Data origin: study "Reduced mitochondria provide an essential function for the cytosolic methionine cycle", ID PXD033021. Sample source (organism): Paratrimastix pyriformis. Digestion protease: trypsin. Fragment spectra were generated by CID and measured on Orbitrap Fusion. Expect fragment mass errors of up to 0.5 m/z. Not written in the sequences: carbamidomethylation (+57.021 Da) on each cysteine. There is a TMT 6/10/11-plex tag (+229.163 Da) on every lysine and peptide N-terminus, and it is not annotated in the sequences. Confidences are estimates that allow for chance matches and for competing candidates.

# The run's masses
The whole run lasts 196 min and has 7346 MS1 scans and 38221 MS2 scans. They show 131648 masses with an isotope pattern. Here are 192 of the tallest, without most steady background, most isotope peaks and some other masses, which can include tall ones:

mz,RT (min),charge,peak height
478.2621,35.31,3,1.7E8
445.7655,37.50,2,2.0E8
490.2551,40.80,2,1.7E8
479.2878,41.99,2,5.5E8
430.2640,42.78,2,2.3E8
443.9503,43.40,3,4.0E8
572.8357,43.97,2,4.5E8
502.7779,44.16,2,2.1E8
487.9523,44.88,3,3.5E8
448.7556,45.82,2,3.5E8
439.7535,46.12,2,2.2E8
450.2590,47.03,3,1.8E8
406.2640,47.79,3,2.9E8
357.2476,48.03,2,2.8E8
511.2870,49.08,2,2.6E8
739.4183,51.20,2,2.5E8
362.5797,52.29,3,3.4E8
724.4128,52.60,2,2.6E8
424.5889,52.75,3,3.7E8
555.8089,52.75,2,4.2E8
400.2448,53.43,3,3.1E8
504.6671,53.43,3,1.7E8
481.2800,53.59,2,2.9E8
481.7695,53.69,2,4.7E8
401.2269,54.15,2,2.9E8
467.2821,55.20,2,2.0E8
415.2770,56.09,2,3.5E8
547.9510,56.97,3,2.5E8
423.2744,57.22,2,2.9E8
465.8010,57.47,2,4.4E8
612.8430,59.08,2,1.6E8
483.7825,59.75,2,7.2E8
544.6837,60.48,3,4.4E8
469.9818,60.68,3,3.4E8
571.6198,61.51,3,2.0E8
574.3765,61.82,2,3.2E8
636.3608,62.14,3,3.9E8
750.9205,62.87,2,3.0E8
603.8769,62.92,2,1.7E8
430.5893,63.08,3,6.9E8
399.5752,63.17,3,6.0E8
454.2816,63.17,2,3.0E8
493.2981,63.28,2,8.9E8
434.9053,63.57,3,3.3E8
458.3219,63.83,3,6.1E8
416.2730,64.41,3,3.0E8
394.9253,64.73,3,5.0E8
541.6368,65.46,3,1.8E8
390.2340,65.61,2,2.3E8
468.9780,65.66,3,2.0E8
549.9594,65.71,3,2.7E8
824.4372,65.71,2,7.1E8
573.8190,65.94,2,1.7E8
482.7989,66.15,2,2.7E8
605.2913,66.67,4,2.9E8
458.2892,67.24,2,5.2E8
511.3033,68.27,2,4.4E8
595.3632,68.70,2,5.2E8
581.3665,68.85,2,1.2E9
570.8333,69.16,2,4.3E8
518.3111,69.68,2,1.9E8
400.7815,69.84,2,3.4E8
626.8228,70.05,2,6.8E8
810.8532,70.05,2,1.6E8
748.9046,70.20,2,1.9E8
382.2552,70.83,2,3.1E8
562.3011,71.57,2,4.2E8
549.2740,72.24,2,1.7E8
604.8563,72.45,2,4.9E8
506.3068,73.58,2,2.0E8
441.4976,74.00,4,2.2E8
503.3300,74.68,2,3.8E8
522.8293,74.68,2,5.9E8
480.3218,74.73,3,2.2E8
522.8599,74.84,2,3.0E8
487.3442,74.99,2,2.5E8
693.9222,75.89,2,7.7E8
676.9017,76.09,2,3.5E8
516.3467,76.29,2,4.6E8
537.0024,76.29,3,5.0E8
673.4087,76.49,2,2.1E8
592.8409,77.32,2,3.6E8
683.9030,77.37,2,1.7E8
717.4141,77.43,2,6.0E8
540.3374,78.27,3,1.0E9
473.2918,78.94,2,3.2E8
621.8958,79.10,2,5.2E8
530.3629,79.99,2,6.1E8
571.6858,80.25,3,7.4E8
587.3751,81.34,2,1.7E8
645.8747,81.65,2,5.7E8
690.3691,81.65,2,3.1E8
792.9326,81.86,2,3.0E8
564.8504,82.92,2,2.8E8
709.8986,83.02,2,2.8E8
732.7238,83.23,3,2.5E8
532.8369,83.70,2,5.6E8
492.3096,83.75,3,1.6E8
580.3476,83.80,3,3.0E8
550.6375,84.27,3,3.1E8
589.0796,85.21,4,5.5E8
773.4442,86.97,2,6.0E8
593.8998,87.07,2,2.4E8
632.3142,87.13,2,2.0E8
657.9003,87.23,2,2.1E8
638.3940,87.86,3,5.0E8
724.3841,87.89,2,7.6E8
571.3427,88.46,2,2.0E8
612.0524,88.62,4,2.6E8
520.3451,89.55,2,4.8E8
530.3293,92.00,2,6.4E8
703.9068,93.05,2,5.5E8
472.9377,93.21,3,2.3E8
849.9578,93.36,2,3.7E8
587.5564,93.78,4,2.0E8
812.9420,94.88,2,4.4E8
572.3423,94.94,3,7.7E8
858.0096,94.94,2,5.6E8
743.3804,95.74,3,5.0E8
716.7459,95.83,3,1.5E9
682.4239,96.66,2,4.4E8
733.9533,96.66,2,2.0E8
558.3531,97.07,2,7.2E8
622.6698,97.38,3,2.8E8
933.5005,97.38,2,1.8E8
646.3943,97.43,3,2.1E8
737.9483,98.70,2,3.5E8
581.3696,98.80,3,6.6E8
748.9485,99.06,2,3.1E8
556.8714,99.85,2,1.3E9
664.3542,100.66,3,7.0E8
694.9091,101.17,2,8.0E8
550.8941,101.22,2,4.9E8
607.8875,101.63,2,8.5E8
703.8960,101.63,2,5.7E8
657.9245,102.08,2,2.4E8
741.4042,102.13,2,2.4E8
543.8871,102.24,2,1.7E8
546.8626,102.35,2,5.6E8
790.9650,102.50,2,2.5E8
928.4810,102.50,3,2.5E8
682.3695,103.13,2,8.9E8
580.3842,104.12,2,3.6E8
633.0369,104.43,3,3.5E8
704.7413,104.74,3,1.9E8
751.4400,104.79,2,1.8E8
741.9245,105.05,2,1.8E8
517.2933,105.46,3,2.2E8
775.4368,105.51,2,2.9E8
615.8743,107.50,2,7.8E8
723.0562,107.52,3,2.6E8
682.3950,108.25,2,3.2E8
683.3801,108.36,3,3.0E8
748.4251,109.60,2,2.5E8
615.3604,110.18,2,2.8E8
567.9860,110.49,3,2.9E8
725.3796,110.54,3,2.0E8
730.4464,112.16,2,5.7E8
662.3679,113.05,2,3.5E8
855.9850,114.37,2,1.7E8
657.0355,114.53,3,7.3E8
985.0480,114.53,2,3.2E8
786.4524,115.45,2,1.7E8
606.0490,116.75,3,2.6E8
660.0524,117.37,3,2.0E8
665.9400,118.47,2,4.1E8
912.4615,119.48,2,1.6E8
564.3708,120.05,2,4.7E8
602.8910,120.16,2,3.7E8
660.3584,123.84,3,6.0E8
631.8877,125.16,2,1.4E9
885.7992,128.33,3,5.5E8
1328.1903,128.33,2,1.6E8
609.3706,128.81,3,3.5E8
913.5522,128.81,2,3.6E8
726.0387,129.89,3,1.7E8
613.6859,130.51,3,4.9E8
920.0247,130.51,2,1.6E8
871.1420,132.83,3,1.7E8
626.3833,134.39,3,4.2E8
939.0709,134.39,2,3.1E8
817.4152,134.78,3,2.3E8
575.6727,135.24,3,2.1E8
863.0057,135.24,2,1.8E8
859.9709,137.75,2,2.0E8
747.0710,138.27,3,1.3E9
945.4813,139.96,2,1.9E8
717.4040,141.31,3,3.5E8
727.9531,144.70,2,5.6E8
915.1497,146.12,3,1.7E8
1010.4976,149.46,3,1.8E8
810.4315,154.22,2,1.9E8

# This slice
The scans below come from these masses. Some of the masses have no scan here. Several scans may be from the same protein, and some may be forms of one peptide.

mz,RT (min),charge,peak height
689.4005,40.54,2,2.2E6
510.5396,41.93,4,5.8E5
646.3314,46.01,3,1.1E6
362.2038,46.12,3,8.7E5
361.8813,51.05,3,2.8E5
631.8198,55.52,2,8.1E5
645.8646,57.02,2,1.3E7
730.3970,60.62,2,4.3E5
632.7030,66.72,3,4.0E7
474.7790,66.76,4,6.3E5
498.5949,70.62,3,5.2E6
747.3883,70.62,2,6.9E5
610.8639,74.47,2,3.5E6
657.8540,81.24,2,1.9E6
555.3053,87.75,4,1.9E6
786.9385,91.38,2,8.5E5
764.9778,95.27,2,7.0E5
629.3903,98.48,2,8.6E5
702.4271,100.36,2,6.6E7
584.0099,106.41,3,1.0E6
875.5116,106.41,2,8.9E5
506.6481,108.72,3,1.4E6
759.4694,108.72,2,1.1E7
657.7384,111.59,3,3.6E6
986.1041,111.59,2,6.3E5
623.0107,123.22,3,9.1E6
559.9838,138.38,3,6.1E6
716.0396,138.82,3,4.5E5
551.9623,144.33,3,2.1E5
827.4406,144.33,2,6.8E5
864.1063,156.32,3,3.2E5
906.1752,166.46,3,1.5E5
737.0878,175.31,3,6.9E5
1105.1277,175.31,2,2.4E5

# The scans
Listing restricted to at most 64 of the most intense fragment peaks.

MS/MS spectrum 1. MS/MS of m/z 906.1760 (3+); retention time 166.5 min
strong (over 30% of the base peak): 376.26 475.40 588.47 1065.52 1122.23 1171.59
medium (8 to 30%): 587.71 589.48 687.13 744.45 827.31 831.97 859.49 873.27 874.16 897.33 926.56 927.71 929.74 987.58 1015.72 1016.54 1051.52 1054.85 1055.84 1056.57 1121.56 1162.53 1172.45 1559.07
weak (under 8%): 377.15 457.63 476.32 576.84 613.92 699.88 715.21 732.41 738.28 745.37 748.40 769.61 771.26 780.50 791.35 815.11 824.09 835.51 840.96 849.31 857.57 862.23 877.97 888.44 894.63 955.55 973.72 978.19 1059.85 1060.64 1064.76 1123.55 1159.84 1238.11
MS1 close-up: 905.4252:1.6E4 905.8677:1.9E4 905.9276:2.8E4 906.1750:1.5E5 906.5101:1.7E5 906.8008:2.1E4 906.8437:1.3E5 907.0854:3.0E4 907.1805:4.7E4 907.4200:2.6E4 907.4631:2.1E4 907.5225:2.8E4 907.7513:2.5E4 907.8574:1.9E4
Best hit: LEGLGQVGAGGNFEWLDGVLVK
Estimated confidence: 99%
Other possibilities: none close
Protein: AAA ATPase midasin (PAPYR_4090, A0ABQ8UKG5)
Fragment matches:
1065.52  b19^2
1171.59  b21^2
588.47  y3
376.26  y1
475.40  y2
926.56  b7
1121.56  b20^2
859.49  y6
1015.72  b18^2
1054.85  b9
589.48  y3+i
873.27  b15^2
744.45  y5
827.31  b6
927.71  b7+i
929.74  b16^2
1055.84  b9+i
831.97  y13^2
476.32  y2+i
377.15  y1+i
978.19  b17-18^2

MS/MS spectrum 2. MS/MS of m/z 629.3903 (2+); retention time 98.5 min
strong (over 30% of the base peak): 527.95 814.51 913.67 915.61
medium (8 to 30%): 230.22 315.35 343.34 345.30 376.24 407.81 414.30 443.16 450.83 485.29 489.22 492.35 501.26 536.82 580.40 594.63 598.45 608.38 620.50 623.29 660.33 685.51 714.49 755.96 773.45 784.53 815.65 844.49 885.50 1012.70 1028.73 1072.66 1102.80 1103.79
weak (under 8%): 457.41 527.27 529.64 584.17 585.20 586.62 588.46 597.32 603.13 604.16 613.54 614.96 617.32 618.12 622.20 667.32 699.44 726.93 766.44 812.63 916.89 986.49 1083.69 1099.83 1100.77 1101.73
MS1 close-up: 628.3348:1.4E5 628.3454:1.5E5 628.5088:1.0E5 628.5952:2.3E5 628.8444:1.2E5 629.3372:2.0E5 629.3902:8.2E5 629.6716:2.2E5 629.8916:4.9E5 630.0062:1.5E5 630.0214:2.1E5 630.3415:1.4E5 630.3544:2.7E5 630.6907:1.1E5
Best hit: IAALSVEVAR
Estimated confidence: 99%
Other possibilities: none close
Protein: AAA ATPase midasin (PAPYR_4090, A0ABQ8UKG5)
Fragment matches:
915.61  y9
913.67  b7
620.50  prec-18^2
343.34  b1
844.49  y8
345.30  y3
784.53  b6
485.29  b3
598.45  b4
315.35  a1
580.40  b4-18
685.51  b5
773.45  y7
414.30  b2
660.33  y6
1012.70  b8
1083.69  b9
457.41  a3

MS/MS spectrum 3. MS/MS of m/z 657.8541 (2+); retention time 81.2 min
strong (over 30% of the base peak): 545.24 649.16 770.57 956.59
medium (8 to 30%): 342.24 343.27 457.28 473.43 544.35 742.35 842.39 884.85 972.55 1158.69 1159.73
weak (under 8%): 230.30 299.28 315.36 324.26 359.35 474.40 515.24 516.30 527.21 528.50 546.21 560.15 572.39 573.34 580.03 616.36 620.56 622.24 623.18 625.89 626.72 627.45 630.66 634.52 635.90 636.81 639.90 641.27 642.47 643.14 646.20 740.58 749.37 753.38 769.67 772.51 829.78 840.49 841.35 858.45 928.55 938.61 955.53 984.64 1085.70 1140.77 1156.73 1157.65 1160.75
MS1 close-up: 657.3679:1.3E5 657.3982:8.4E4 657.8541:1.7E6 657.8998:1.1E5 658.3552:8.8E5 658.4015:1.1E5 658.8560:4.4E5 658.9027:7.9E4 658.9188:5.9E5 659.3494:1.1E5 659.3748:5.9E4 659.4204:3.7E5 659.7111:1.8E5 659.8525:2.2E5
Best hit: LNSPEWPSR
Estimated confidence: 99%
Other possibilities: none close
Protein: Importin subunit beta-2 (PAPYR_4614, A0ABQ8UJC2)
Fragment matches:
770.57  b5
545.24  y4
649.16  prec-18^2
956.59  b6
972.55  y8
544.35  b3
342.24  y3-17
457.28  b2
359.35  y3
546.21  y4+i
1140.77  b8
928.55  a6
858.45  y7
516.30  a3
315.36  a1
641.27  b4
955.53  y8-17
938.61  b6-18

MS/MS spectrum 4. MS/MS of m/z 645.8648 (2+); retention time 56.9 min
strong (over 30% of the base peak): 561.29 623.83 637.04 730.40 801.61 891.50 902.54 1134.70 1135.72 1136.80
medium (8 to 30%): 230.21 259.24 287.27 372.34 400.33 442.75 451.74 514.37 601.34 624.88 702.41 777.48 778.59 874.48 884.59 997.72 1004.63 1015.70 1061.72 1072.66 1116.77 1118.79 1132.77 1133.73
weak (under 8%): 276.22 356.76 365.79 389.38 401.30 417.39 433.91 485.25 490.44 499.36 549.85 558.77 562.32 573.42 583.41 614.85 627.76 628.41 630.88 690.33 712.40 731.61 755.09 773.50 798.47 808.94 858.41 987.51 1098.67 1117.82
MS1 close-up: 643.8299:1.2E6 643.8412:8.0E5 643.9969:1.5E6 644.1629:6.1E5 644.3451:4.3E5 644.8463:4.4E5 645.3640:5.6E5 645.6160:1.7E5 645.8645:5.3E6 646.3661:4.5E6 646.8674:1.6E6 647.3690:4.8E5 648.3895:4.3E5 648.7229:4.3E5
Best hit: GINSEATITR
Estimated confidence: 99%
Other possibilities: none close
Protein: Coatomer subunit epsilon (CopE) (PAPYR_8051, A0ABQ8UBJ7)
Fragment matches:
637.04  prec-18^2
730.40  b5
561.29  y5
902.54  b7
801.61  b6
891.50  y8
1116.77  b9
1015.70  b8
884.59  b7-18
372.34  a2
514.37  b3
400.33  b2
777.48  y7
287.27  b1
702.41  a5
259.24  a1 or y2-17
601.34  b4
874.48  y8-17
1004.63  y9
778.59  y7+i
690.33  y6
1098.67  b9-18
490.44  y4
712.40  b5-18
401.30  b2+i
573.42  a4
276.22  y2
583.41  b4-18
773.50  a6
562.32  y5+i
1117.82  b9+i

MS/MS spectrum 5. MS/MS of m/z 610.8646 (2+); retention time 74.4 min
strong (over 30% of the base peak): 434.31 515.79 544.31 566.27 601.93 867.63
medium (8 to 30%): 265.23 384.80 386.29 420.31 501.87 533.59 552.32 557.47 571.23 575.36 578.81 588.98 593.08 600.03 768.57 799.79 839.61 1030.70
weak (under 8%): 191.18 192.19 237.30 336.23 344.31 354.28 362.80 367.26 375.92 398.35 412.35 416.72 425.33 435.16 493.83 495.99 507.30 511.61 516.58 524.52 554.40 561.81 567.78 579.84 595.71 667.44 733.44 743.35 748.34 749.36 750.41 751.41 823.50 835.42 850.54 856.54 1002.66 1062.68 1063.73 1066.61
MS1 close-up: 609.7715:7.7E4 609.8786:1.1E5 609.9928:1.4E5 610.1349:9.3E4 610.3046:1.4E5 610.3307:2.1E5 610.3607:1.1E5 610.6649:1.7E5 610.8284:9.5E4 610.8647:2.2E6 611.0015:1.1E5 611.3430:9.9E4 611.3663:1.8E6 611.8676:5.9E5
Best hit: RPALTVYTA
Estimated confidence: 99%
Other possibilities: none close
Protein: MIP plasma membrane transporter (PAPYR_6972, A0ABQ8UE09)
Fragment matches:
566.27  b8^2
515.79  b7^2
601.93  prec-18^2
867.63  b6
434.31  b6^2
1030.70  b7
384.80  b5^2
768.57  b5
839.61  a6
386.29  b1
850.54  b6-17
191.18  y2
354.28  y3
336.23  y3-18
1002.66  a7
835.42  y8

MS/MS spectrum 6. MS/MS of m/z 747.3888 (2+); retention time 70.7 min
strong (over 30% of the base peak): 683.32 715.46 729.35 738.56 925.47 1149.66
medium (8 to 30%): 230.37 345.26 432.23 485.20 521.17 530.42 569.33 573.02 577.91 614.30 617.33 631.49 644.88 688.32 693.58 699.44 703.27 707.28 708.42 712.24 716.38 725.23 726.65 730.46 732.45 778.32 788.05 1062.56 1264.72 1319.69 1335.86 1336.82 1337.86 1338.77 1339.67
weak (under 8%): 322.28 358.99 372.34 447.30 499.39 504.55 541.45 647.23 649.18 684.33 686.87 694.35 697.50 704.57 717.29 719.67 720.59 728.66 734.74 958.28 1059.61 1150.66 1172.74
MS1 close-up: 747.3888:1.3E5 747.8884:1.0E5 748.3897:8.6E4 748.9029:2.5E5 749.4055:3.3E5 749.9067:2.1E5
Best hit: DSHFAGNTIFR
Estimated confidence: 99%
Other possibilities: none close
Protein: Coatomer subunit epsilon (CopE) (PAPYR_8051, A0ABQ8UBJ7)
Fragment matches:
738.56  prec-18^2
1149.66  y10
925.47  y8
707.28  y6
345.26  b1
716.38  b4
1062.56  y9
778.32  y7
569.33  b3
1319.69  b10
530.42  b8^2
688.32  a4
432.23  b2
708.42  y6+i
1172.74  b9
1150.66  y10+i
322.28  y2
717.29  b4+i
541.45  a3
1059.61  b8

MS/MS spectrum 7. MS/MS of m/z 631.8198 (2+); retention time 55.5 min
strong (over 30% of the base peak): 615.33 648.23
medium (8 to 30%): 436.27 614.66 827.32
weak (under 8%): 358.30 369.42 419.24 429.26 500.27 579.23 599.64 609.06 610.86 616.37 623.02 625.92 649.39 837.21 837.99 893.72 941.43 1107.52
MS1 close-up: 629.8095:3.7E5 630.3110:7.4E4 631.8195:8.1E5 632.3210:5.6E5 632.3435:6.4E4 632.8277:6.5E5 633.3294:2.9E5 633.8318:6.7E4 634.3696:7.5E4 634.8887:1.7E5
Best hit: GAAADPDNFR
Estimated confidence: 99%
Other possibilities: none close
Protein: AAA ATPase midasin (PAPYR_4090, A0ABQ8UKG5)
Fragment matches:
615.33  b5
648.23  y5
436.27  y3
827.32  b7
616.37  b5+i
649.39  y5+i
623.02  prec-18^2
429.26  b3
500.27  b4
941.43  b8

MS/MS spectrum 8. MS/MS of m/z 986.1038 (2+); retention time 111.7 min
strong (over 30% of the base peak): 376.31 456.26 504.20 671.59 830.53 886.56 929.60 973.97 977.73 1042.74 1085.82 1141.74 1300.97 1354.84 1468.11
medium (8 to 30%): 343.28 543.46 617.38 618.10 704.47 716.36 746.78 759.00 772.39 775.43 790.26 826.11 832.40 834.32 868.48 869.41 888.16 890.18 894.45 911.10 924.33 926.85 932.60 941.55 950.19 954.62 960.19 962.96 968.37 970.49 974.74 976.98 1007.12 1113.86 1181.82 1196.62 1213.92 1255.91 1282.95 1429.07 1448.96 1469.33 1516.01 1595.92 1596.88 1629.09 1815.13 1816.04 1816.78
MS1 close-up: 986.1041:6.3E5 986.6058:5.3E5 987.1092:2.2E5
Best hit: LLSQSQVGVNVIQK
Estimated confidence: 99%
Other possibilities: none close
Protein: Importin subunit beta-2 (PAPYR_4614, A0ABQ8UJC2)
Fragment matches:
886.56  b6
830.53  y5
1085.82  y8
1468.11  b12
504.20  y2
929.60  y6
456.26  b2
1141.74  b9
1300.97  y10
376.31  y1
1354.84  b11
671.59  b4
1042.74  b8
617.38  y3
1213.92  y9
343.28  b1
1516.01  y12
868.48  b6-18
1255.91  b10
1595.92  b13
1629.09  y13
543.46  b3
976.98  prec-18^2
1429.07  y11
1596.88  b13+i
716.36  y4

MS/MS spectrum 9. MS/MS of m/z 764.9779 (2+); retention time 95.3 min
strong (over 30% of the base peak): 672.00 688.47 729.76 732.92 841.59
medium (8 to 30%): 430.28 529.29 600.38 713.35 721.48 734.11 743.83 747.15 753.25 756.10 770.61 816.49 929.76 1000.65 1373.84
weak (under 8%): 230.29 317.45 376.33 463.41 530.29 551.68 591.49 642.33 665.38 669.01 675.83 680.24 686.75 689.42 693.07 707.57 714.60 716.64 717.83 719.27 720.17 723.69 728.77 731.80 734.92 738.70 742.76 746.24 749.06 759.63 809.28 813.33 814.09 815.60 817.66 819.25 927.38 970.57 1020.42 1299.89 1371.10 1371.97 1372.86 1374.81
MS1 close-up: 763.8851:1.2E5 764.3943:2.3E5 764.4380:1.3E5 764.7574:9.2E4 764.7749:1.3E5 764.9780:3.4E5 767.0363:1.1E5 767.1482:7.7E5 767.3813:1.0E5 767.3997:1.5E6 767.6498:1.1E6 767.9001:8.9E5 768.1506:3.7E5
Best hit: SLVALGAPGASK
Estimated confidence: 99%
Other possibilities: none close
Protein: AAA ATPase midasin (PAPYR_4090, A0ABQ8UKG5)
Fragment matches:
688.47  y5
841.59  b7
713.35  b5
756.10  prec-18^2
816.49  y7
1000.65  y9
529.29  b3
430.28  b2
600.38  b4
929.76  y8
770.61  b6
817.66  y7+i
376.33  y1
530.29  b3+i
689.42  y5+i
759.63  y6
463.41  y2
591.49  y4

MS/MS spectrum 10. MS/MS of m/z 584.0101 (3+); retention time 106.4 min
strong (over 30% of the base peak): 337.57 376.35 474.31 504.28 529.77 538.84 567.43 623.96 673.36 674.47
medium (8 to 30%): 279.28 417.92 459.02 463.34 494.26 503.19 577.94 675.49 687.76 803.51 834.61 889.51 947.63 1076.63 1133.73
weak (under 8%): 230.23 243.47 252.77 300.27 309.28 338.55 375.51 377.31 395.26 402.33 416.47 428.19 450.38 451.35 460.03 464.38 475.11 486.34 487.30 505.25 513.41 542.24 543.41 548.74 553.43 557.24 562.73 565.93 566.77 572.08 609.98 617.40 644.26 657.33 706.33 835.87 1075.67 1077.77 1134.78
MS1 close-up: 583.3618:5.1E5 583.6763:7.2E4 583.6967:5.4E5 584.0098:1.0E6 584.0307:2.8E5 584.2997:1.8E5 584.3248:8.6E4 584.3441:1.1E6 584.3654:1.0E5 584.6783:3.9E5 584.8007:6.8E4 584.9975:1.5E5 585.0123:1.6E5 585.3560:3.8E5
Best hit: VVDYQIEGLQK
Estimated confidence: 99%
Other possibilities: none close
Protein: Ribosome biogenesis protein NOP53 (PAPYR_3600, A0ABQ8UM05)
Fragment matches:
623.96  b9^2
529.77  b7-18^2
567.43  b8^2
504.28  y2
376.35  y1
674.47  y4
538.84  b7^2
474.31  b6^2
834.61  b5
687.76  b10^2
1133.73  b8
1076.63  b7
947.63  b6
675.49  y4+i
803.51  y5
417.92  b5^2
459.02  y6^2
377.31  y1+i
402.33  y5^2
617.40  y3
252.77  y2^2
505.25  y2+i
1077.77  b7+i
309.28  y3^2
543.41  b3
486.34  y2-18
1134.78  b8+i

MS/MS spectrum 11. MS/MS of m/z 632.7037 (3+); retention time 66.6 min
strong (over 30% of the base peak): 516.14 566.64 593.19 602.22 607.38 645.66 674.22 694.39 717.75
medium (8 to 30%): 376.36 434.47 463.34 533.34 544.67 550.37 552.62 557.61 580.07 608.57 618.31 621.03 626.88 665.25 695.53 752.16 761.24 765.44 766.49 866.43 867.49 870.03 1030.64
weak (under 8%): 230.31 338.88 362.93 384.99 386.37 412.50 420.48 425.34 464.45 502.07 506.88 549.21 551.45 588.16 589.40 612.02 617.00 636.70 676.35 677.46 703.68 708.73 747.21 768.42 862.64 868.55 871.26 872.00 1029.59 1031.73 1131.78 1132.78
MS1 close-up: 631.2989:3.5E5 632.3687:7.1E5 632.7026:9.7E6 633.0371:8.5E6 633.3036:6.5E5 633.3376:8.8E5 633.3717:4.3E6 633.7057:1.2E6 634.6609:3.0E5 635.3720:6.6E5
Relative to scan 5, this peptide measures about 675.37 Da heavier. Shared peaks include that scan's b1, b5, b6, b6^2, b7, b7^2 and b8^2. Shifted by that mass: that scan's y2 to 866.43 (y7 here), y3 to 1029.59 (y8 here).
Best hit: RPALTVYTASGSSK
Estimated confidence: 99%
Other possibilities: none close
Protein: MIP plasma membrane transporter (PAPYR_6972, A0ABQ8UE09)
Fragment matches:
602.22  b9^2
566.64  b8^2
694.39  y5
607.38  y4
645.66  b10^2
516.14  b7^2
717.75  b12^2
674.22  b11^2
557.61  b8-18^2
463.34  y2
550.37  y3
765.44  y6
695.53  y5+i
626.88  prec-18^3
434.47  b6^2
867.49  b6
608.57  y4+i
376.36  y1
866.43  y7
761.24  b13^2
752.16  b13-18^2
766.49  y6+i
1030.64  b7
533.34  y3-17
1031.73  b7+i
464.45  y2+i
551.45  y3+i
868.55  b6+i
676.35  y5-18
1029.59  y8
768.42  b5
1131.78  b8
386.37  b1

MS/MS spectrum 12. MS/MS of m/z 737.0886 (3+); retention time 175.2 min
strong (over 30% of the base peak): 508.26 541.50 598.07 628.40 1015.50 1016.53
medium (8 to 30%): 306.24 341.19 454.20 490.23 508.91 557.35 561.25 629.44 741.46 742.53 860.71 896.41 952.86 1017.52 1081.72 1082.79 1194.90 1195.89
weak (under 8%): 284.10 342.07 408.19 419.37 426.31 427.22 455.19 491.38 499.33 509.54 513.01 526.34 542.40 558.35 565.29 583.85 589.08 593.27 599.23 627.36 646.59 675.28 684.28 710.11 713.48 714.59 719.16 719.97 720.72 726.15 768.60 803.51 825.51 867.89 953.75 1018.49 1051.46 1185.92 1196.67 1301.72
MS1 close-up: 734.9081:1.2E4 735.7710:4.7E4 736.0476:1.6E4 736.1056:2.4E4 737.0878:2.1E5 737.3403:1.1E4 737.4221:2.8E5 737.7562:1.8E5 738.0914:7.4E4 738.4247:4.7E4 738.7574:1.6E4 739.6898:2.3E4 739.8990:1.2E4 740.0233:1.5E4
Best hit: TLLALPADGLPDELAAIMR
Estimated confidence: 99%
Other possibilities: none close
Protein: AAA ATPase midasin (PAPYR_4090, A0ABQ8UKG5)
Fragment matches:
1015.50  y9
541.50  b9^2
1016.53  y9+i
598.07  b10^2
508.26  y9^2
628.40  b4
741.46  b5
952.86  b17^2
306.24  y2
1081.72  b9
860.71  b15^2
896.41  b16^2
490.23  y4
561.25  y5
629.44  b4+i
557.35  b3
426.31  b2-18
491.38  y4+i
768.60  b13^2
593.27  y11^2
803.51  y7
427.22  b2-18+i
713.48  a5
558.35  b3+i
646.59  b11^2

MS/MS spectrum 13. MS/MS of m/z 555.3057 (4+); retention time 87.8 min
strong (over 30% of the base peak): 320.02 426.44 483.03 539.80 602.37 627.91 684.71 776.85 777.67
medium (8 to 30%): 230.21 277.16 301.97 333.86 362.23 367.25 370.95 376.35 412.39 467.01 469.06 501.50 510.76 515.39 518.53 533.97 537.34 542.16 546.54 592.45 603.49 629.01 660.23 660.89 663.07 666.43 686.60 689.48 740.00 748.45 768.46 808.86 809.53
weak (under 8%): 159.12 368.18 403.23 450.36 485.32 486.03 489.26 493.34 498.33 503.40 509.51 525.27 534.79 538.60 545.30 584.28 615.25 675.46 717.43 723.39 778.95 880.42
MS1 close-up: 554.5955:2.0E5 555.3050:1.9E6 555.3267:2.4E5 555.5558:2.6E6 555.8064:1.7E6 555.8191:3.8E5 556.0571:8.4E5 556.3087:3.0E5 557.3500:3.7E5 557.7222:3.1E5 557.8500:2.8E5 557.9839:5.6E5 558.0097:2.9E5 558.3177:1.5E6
Best hit: HWIGQLATLHDDPEK
Estimated confidence: 99%
Other possibilities: none close
Protein: Importin subunit beta-2 (PAPYR_4614, A0ABQ8UJC2)
Fragment matches:
539.80  b12^3
627.91  y9^2
426.44  b5^2
684.71  y10^2
602.37  y3
776.85  y12^2
483.03  b6^2
501.50  b11^3
333.86  b3^2
367.25  b1
592.45  y8^2
301.97  y3^2
518.53  b7^2 or y12^3
666.43  b3
603.49  y3+i
277.16  b2^2
376.35  y1
542.16  y7^2
362.23  b4^2
748.45  y11^2
808.86  b12^2
525.27  a2
368.18  b1+i
717.43  y4
675.46  y10-18^2
159.12  imm(W)
723.39  b4
485.32  y6^2

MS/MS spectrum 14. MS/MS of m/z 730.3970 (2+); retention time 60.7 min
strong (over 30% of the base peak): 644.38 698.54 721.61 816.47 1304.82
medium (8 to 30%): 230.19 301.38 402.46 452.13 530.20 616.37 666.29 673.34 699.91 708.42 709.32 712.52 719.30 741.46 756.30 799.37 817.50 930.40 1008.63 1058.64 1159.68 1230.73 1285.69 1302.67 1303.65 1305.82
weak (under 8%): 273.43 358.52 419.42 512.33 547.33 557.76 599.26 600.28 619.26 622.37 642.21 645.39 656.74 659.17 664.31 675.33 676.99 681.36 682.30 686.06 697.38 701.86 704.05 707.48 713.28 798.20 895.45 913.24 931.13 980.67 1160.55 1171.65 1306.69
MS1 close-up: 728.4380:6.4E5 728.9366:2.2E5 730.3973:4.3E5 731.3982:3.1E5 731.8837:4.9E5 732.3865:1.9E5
Best hit: ATQNPPGLYGGR
Estimated confidence: 99%
Other possibilities: none close
Protein: AAA ATPase midasin (PAPYR_4090, A0ABQ8UKG5)
Fragment matches:
644.38  b4
816.47  y8
721.61  prec-18^2
530.20  b3 or y10^2
930.40  y9
1159.68  y11
616.37  a4
1008.63  b8
301.38  b1
799.37  y8-17
1058.64  y10
741.46  b5
1285.69  b11
402.46  b2
817.50  y8+i
452.13  y4
719.30  y7
980.67  a8
1171.65  b9
512.33  b3-18
273.43  a1
895.45  b7
622.37  y6
547.33  y5-18
645.39  b4+i
1160.55  y11+i

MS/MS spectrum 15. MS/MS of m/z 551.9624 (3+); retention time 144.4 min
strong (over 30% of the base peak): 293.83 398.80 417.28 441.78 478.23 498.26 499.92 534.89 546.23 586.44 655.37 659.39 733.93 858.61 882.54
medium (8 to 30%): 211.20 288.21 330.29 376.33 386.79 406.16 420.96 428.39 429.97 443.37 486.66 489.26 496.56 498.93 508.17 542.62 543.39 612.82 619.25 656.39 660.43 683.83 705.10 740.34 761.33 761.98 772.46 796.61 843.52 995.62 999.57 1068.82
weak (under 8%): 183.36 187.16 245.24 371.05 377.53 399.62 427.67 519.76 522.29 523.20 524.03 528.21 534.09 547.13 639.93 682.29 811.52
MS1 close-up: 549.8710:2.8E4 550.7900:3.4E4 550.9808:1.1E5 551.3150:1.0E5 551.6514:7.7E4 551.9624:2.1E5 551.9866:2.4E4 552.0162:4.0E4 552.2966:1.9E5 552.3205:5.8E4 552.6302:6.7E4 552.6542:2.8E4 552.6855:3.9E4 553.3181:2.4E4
Best hit: GYTMEALLEELR
Estimated confidence: 99%
Other possibilities: none close
Protein: AAA ATPase midasin (PAPYR_4090, A0ABQ8UKG5)
Fragment matches:
498.26  b7^2
441.78  b6^2
659.39  y5
882.54  b6
417.28  y3
619.25  b9^2
486.66  y8^2
683.83  b10^2
386.79  y6^2
288.21  y2
740.34  b11^2
995.62  b7
772.46  y6
330.29  y5^2
489.26  b7-18^2
843.52  y7
660.43  y5+i
528.21  y4-18
811.52  b5
682.29  b4
523.20  a3

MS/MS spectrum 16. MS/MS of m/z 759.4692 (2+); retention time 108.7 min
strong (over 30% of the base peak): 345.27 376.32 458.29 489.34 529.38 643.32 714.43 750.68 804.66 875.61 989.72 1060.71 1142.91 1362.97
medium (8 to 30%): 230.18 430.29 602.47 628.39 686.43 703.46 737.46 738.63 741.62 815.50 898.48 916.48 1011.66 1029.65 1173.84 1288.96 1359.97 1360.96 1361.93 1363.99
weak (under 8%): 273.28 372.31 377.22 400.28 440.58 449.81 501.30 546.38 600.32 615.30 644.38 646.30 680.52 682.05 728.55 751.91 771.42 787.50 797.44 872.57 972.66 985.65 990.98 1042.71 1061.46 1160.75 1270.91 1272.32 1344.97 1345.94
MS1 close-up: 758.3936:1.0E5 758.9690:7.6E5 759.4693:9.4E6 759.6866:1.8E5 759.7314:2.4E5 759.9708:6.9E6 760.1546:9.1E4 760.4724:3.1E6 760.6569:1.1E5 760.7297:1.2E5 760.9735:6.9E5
Best hit: DLANATTLLK
Estimated confidence: 99%
Other possibilities: none close
Protein: Coatomer subunit epsilon (CopE) (PAPYR_8051, A0ABQ8UBJ7)
Fragment matches:
750.68  prec-18^2
804.66  y5
529.38  b3
376.32  y1
345.27  b1
989.72  y7
489.34  y2
714.43  b5
643.32  b4
1060.71  y8
875.61  y6
458.29  b2
703.46  y4
1173.84  y9
602.47  y3
1029.65  b8
815.50  b6
1011.66  b8-18
916.48  b7
898.48  b7-18
430.29  a2
686.43  a5 or y4-17
501.30  a3
797.44  b6-18
972.66  y7-17
377.22  y1+i
644.38  b4+i
1042.71  y8-18

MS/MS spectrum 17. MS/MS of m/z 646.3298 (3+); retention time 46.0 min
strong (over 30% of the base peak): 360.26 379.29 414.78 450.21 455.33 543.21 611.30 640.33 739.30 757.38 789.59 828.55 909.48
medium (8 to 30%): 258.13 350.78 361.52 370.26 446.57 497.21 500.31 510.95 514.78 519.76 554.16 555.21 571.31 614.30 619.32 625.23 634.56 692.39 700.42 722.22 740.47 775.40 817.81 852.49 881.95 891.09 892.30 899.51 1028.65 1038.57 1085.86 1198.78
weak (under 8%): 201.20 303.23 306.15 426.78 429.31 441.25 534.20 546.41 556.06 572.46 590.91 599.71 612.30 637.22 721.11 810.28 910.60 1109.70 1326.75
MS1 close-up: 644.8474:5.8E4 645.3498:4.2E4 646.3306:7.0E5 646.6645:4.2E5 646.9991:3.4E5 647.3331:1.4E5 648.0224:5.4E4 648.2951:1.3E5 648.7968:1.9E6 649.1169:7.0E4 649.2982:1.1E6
Best hit: QAAAEGAAEGLQGGHGQR
Estimated confidence: 99%
Other possibilities: none close
Protein: AAA ATPase midasin (PAPYR_4090, A0ABQ8UKG5)
Fragment matches:
611.30  y6
739.30  y7
828.55  b7
414.78  b7^2
909.48  y9
379.29  b6^2
640.33  prec-18^3
455.33  y9^2
789.59  b15^2
757.38  b6
360.26  y3
543.21  b10^2
1028.65  b9
881.95  b17^2
899.51  b8
700.42  b5
571.31  b4
500.31  b3
692.39  b13^2
555.21  y11^2
1038.57  y10
519.76  y10^2
619.32  y13^2
554.16  y5
514.78  b9^2
497.21  y4
852.49  y8
350.78  b5^2
1198.78  b11
740.47  y7+i
510.95  y10-18^2
817.81  b16^2
612.30  y6+i
1109.70  y11
426.78  y8^2
303.23  y2
306.15  y6^2
910.60  y9+i
599.71  b11^2
429.31  b2
572.46  b4+i
721.11  b14^2
534.20  b10-18^2
546.41  y11-18^2
1326.75  b12

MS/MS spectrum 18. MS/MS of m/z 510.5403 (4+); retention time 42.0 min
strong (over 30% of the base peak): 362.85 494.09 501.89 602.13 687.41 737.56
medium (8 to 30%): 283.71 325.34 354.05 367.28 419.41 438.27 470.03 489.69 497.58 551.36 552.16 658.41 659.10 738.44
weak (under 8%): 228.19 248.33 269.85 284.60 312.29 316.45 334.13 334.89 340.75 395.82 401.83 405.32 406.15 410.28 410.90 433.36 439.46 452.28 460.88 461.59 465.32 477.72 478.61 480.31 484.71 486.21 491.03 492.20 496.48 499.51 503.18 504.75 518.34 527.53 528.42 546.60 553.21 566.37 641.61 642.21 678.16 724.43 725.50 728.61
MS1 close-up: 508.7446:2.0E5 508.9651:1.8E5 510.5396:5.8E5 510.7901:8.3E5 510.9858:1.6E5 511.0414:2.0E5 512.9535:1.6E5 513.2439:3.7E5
Best hit: HAQTGLTDGTAQKPR
Estimated confidence: 99%
Other possibilities: none close
Protein: AAA ATPase midasin (PAPYR_4090, A0ABQ8UKG5)
Fragment matches:
602.13  y9^2
494.09  y7^2
362.85  b5^2
737.56  y12^2
551.36  y8^2
283.71  b3^2
419.41  b6^2
658.41  y10^2
438.27  b2
367.28  b1
470.03  b7^2
566.37  b3
724.43  b5
725.50  b5+i

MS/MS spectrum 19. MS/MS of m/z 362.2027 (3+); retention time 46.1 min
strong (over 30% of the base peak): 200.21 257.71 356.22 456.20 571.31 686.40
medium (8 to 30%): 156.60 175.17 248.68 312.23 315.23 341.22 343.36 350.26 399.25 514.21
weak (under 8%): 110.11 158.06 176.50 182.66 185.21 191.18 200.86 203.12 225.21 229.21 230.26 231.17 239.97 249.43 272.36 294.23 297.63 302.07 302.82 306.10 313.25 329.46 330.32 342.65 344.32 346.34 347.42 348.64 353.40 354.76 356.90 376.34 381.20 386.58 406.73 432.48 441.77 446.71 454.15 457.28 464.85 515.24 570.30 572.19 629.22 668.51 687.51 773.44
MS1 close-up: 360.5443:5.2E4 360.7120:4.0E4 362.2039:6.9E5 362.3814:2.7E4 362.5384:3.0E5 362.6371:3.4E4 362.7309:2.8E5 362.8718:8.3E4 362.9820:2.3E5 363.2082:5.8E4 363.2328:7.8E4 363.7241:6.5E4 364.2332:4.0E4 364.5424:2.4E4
Best hit: LLDDSHR
Estimated confidence: 99%
Other possibilities: none close
Protein: AAA ATPase midasin (PAPYR_4090, A0ABQ8UKG5)
Fragment matches:
356.22  prec-18^3
200.21  y3^2
257.71  y4^2
571.31  b3
686.40  b4
456.20  b6^2 or b2
312.23  y2
343.36  b1
399.25  y3
156.60  y2^2
514.21  y4
175.17  y1
248.68  y4-18^2
315.23  a1 or y5^2
629.22  y5
572.19  b3+i
687.51  b4+i
110.11  imm(H)
773.44  b5
515.24  y4+i

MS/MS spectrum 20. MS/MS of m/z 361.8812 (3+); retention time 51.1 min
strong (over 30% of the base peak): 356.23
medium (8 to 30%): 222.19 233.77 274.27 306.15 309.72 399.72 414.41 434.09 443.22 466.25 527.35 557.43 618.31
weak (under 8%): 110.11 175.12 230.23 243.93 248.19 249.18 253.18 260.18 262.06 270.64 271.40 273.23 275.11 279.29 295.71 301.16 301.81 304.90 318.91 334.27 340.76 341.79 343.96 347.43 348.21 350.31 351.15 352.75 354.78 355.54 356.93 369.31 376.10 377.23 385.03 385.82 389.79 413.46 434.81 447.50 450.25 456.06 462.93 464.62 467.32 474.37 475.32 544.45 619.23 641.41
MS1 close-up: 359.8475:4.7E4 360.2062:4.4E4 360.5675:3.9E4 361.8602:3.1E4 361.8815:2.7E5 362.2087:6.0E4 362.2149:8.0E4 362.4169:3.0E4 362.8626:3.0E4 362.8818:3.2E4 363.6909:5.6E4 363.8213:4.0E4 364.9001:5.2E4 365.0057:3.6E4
Best hit: ALLNHMR
Estimated confidence: 80%
Other possibilities: none of these 20%
Protein: AAA ATPase midasin (PAPYR_4090, A0ABQ8UKG5), if the peptide is right
Fragment matches:
356.23  prec-18^3
414.41  b2
443.22  y3
222.19  y3^2
306.15  y2
527.35  b3
641.41  b4
389.79  b5^2
279.29  y4^2
175.12  y1

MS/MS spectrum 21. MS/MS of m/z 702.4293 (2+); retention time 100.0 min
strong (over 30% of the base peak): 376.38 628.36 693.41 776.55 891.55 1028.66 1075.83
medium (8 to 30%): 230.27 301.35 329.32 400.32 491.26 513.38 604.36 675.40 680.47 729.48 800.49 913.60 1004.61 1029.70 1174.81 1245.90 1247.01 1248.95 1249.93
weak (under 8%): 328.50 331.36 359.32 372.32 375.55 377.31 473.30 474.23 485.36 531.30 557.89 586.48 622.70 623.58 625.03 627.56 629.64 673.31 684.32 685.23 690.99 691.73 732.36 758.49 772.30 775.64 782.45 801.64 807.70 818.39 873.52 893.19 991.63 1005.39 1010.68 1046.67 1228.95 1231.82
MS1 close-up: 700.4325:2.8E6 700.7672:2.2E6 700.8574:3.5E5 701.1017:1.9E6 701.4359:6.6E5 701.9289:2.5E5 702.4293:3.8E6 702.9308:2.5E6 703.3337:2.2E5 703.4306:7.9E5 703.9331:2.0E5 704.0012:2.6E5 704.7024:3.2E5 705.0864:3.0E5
Best hit: VALDTALDK
Estimated confidence: 99%
Other possibilities: none close
Protein: MIP plasma membrane transporter (PAPYR_6972, A0ABQ8UE09)
Fragment matches:
628.36  b4
376.38  y1
776.55  y5
1028.66  b8
1075.83  y8
693.41  prec-18^2
891.55  y6
400.32  b2
329.32  b1
513.38  b3
1004.61  y7
800.49  b6
604.36  y3
491.26  y2
913.60  b7
1029.70  b8+i
675.40  y4
301.35  a1
729.48  b5
377.31  y1+i
485.36  a3
359.32  y1-17
782.45  b6-18
372.32  a2
873.52  y6-18
473.30  y2-18
586.48  y3-18
1010.68  b8-18
758.49  y5-18
801.64  b6+i

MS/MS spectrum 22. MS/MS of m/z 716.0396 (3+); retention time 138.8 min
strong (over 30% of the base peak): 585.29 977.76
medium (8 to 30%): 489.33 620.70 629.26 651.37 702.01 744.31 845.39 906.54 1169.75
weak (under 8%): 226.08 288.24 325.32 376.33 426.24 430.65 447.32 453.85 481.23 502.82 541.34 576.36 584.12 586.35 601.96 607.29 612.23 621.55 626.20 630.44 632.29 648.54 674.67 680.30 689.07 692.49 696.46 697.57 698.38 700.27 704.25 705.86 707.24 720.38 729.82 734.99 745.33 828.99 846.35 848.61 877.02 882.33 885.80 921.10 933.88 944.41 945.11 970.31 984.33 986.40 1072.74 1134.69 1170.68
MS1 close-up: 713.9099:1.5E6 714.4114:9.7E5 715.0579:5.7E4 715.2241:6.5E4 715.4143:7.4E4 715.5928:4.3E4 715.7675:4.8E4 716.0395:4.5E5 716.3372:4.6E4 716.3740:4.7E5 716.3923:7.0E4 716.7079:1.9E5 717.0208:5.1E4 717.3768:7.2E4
Best hit: FTEIWAPQVTDPEDLR
Estimated confidence: 99%
Other possibilities: none close
Protein: AAA ATPase midasin (PAPYR_4090, A0ABQ8UKG5)
Fragment matches:
585.29  y10^2
977.76  b15-18^2
845.39  y7
651.37  b9^2
629.26  y5
1169.75  y10
702.01  b10^2
489.33  b6^2
744.31  y6
906.54  b5
620.70  y11^2
944.41  y8
720.38  b4
601.96  b8^2
576.36  y10-18^2
607.29  b3
846.35  y7+i
986.40  b15^2
630.44  y5+i
1170.68  y10+i
288.24  y2
921.10  b14-18^2
745.33  y6+i

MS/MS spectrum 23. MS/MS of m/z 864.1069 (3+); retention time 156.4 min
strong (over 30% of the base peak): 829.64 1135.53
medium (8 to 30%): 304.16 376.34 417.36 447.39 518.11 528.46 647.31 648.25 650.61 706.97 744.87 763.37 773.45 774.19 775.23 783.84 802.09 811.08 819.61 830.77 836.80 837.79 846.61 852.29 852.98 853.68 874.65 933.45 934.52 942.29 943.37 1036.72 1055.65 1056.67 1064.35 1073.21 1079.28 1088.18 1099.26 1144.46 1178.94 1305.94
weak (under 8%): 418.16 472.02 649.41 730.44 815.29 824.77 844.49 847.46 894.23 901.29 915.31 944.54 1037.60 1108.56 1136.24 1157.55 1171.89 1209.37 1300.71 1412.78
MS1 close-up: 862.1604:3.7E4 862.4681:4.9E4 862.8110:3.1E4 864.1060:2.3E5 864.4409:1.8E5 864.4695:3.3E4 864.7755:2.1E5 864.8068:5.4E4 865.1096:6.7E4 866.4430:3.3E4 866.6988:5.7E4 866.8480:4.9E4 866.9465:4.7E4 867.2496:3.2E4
Best hit: EGQWVLLDEINMASQETLER
Estimated confidence: 99%
Other possibilities: none close
Protein: AAA ATPase midasin (PAPYR_4090, A0ABQ8UKG5)
Fragment matches:
829.64  b12^2
1135.53  b18-18^2
933.45  y8
647.31  y5
1088.18  y18^2
518.11  y4
1055.65  b7
417.36  y3
706.97  b10^2
775.23  y6
934.52  y8+i
1064.35  y9
648.25  y5+i
528.46  b7^2
304.16  y2
1144.46  b18^2
1056.67  b7+i
824.77  y14^2
1412.78  b10
915.31  y8-18
730.44  b4
844.49  y7-18

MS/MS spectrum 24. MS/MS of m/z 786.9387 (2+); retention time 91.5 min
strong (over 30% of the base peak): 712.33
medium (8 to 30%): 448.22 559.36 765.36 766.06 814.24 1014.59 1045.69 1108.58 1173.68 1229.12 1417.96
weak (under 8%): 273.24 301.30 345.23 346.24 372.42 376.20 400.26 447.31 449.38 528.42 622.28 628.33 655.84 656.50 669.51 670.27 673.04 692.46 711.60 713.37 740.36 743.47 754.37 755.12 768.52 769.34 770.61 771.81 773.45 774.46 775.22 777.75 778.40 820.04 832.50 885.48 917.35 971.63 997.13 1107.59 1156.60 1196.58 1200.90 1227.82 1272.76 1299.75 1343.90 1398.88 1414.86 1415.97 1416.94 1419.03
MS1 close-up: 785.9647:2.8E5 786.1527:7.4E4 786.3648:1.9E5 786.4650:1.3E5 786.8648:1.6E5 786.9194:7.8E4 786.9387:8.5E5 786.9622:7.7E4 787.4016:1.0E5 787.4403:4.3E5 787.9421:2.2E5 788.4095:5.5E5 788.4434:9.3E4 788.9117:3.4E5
Best hit: AVQGASAAEWVVR
Estimated confidence: 99%
Other possibilities: none close
Protein: AAA ATPase midasin (PAPYR_4090, A0ABQ8UKG5)
Fragment matches:
1014.59  b9
1045.69  y10
559.36  y4
1173.68  y11
528.42  b3
1272.76  y12
400.26  b2
301.30  b1
1398.88  b12
1156.60  y11-17
885.48  b8
273.24  a1
656.50  b5
1299.75  b11
743.47  b6
971.63  y9-17
372.42  a2

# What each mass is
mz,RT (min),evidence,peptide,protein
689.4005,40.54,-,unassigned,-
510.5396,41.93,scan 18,HAQTGLTDGTAQKPR,AAA ATPase midasin (A0ABQ8UKG5)
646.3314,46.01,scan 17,QAAAEGAAEGLQGGHGQR,AAA ATPase midasin (A0ABQ8UKG5)
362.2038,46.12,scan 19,LLDDSHR,AAA ATPase midasin (A0ABQ8UKG5)
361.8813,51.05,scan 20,ALLNHMR (uncertain),"AAA ATPase midasin (A0ABQ8UKG5), if the peptide is right"
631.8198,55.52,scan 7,GAAADPDNFR,AAA ATPase midasin (A0ABQ8UKG5)
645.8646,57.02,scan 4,GINSEATITR,Coatomer subunit epsilon (CopE) (A0ABQ8UBJ7)
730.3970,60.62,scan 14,ATQNPPGLYGGR,AAA ATPase midasin (A0ABQ8UKG5)
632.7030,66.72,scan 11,RPALTVYTASGSSK,MIP plasma membrane transporter (A0ABQ8UE09)
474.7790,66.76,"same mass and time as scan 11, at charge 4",RPALTVYTASGSSK,MIP plasma membrane transporter (A0ABQ8UE09)
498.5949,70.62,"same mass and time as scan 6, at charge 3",DSHFAGNTIFR,Coatomer subunit epsilon (CopE) (A0ABQ8UBJ7)
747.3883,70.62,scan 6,DSHFAGNTIFR,Coatomer subunit epsilon (CopE) (A0ABQ8UBJ7)
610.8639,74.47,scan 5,RPALTVYTA,MIP plasma membrane transporter (A0ABQ8UE09)
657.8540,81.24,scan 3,LNSPEWPSR,Importin subunit beta-2 (A0ABQ8UJC2)
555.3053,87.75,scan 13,HWIGQLATLHDDPEK,Importin subunit beta-2 (A0ABQ8UJC2)
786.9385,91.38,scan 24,AVQGASAAEWVVR,AAA ATPase midasin (A0ABQ8UKG5)
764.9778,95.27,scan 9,SLVALGAPGASK,AAA ATPase midasin (A0ABQ8UKG5)
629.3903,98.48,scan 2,IAALSVEVAR,AAA ATPase midasin (A0ABQ8UKG5)
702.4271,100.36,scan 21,VALDTALDK,MIP plasma membrane transporter (A0ABQ8UE09)
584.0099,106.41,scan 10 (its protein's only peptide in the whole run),VVDYQIEGLQK,Ribosome biogenesis protein NOP53 (A0ABQ8UM05) (rests on one peptide)
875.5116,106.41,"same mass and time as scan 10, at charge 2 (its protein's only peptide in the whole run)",VVDYQIEGLQK,Ribosome biogenesis protein NOP53 (A0ABQ8UM05) (rests on one peptide)
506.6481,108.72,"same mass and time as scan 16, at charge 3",DLANATTLLK,Coatomer subunit epsilon (CopE) (A0ABQ8UBJ7)
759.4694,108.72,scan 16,DLANATTLLK,Coatomer subunit epsilon (CopE) (A0ABQ8UBJ7)
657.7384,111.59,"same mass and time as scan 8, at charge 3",LLSQSQVGVNVIQK,Importin subunit beta-2 (A0ABQ8UJC2)
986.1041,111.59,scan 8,LLSQSQVGVNVIQK,Importin subunit beta-2 (A0ABQ8UJC2)
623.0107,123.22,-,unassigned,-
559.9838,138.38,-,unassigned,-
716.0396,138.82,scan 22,FTEIWAPQVTDPEDLR,AAA ATPase midasin (A0ABQ8UKG5)
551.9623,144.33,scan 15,GYTMEALLEELR,AAA ATPase midasin (A0ABQ8UKG5)
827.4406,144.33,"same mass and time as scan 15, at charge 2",GYTMEALLEELR,AAA ATPase midasin (A0ABQ8UKG5)
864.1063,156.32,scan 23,EGQWVLLDEINMASQETLER,AAA ATPase midasin (A0ABQ8UKG5)
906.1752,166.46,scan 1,LEGLGQVGAGGNFEWLDGVLVK,AAA ATPase midasin (A0ABQ8UKG5)
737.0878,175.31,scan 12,TLLALPADGLPDELAAIMR,AAA ATPase midasin (A0ABQ8UKG5)
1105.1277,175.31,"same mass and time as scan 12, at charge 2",TLLALPADGLPDELAAIMR,AAA ATPase midasin (A0ABQ8UKG5)

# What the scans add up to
- Scans 1, 2, 7, 9, 12, 14, 15, 17, 18, 19, 22, 23 and 24: 13 peptides of AAA ATPase midasin (PAPYR_4090, A0ABQ8UKG5). These scans cover residues 472-483, 863-882, 982-996, 1210-1216, 1237-1248, 1711-1726, 2544-2565, 2769-2780, 3098-3110, 3379-3397, 3539-3556, 4162-4171 and 4582-4591 of its 7249 residues. Scan 20 may belong here too.
- Scans 3, 8 and 13: 3 peptides of Importin subunit beta-2 (PAPYR_4614, A0ABQ8UJC2). These scans cover residues 16-29, 424-432 and 863-877 of its 957 residues.
- Scans 4, 6 and 16: 3 peptides of Coatomer subunit epsilon (CopE) (PAPYR_8051, A0ABQ8UBJ7). These scans cover residues 123-133, 188-197 and 245-254 of its 323 residues.
- Scans 5, 11 and 21: 3 peptides of MIP plasma membrane transporter (PAPYR_6972, A0ABQ8UE09). These scans cover residues 16-24 and 198-211 of its 291 residues.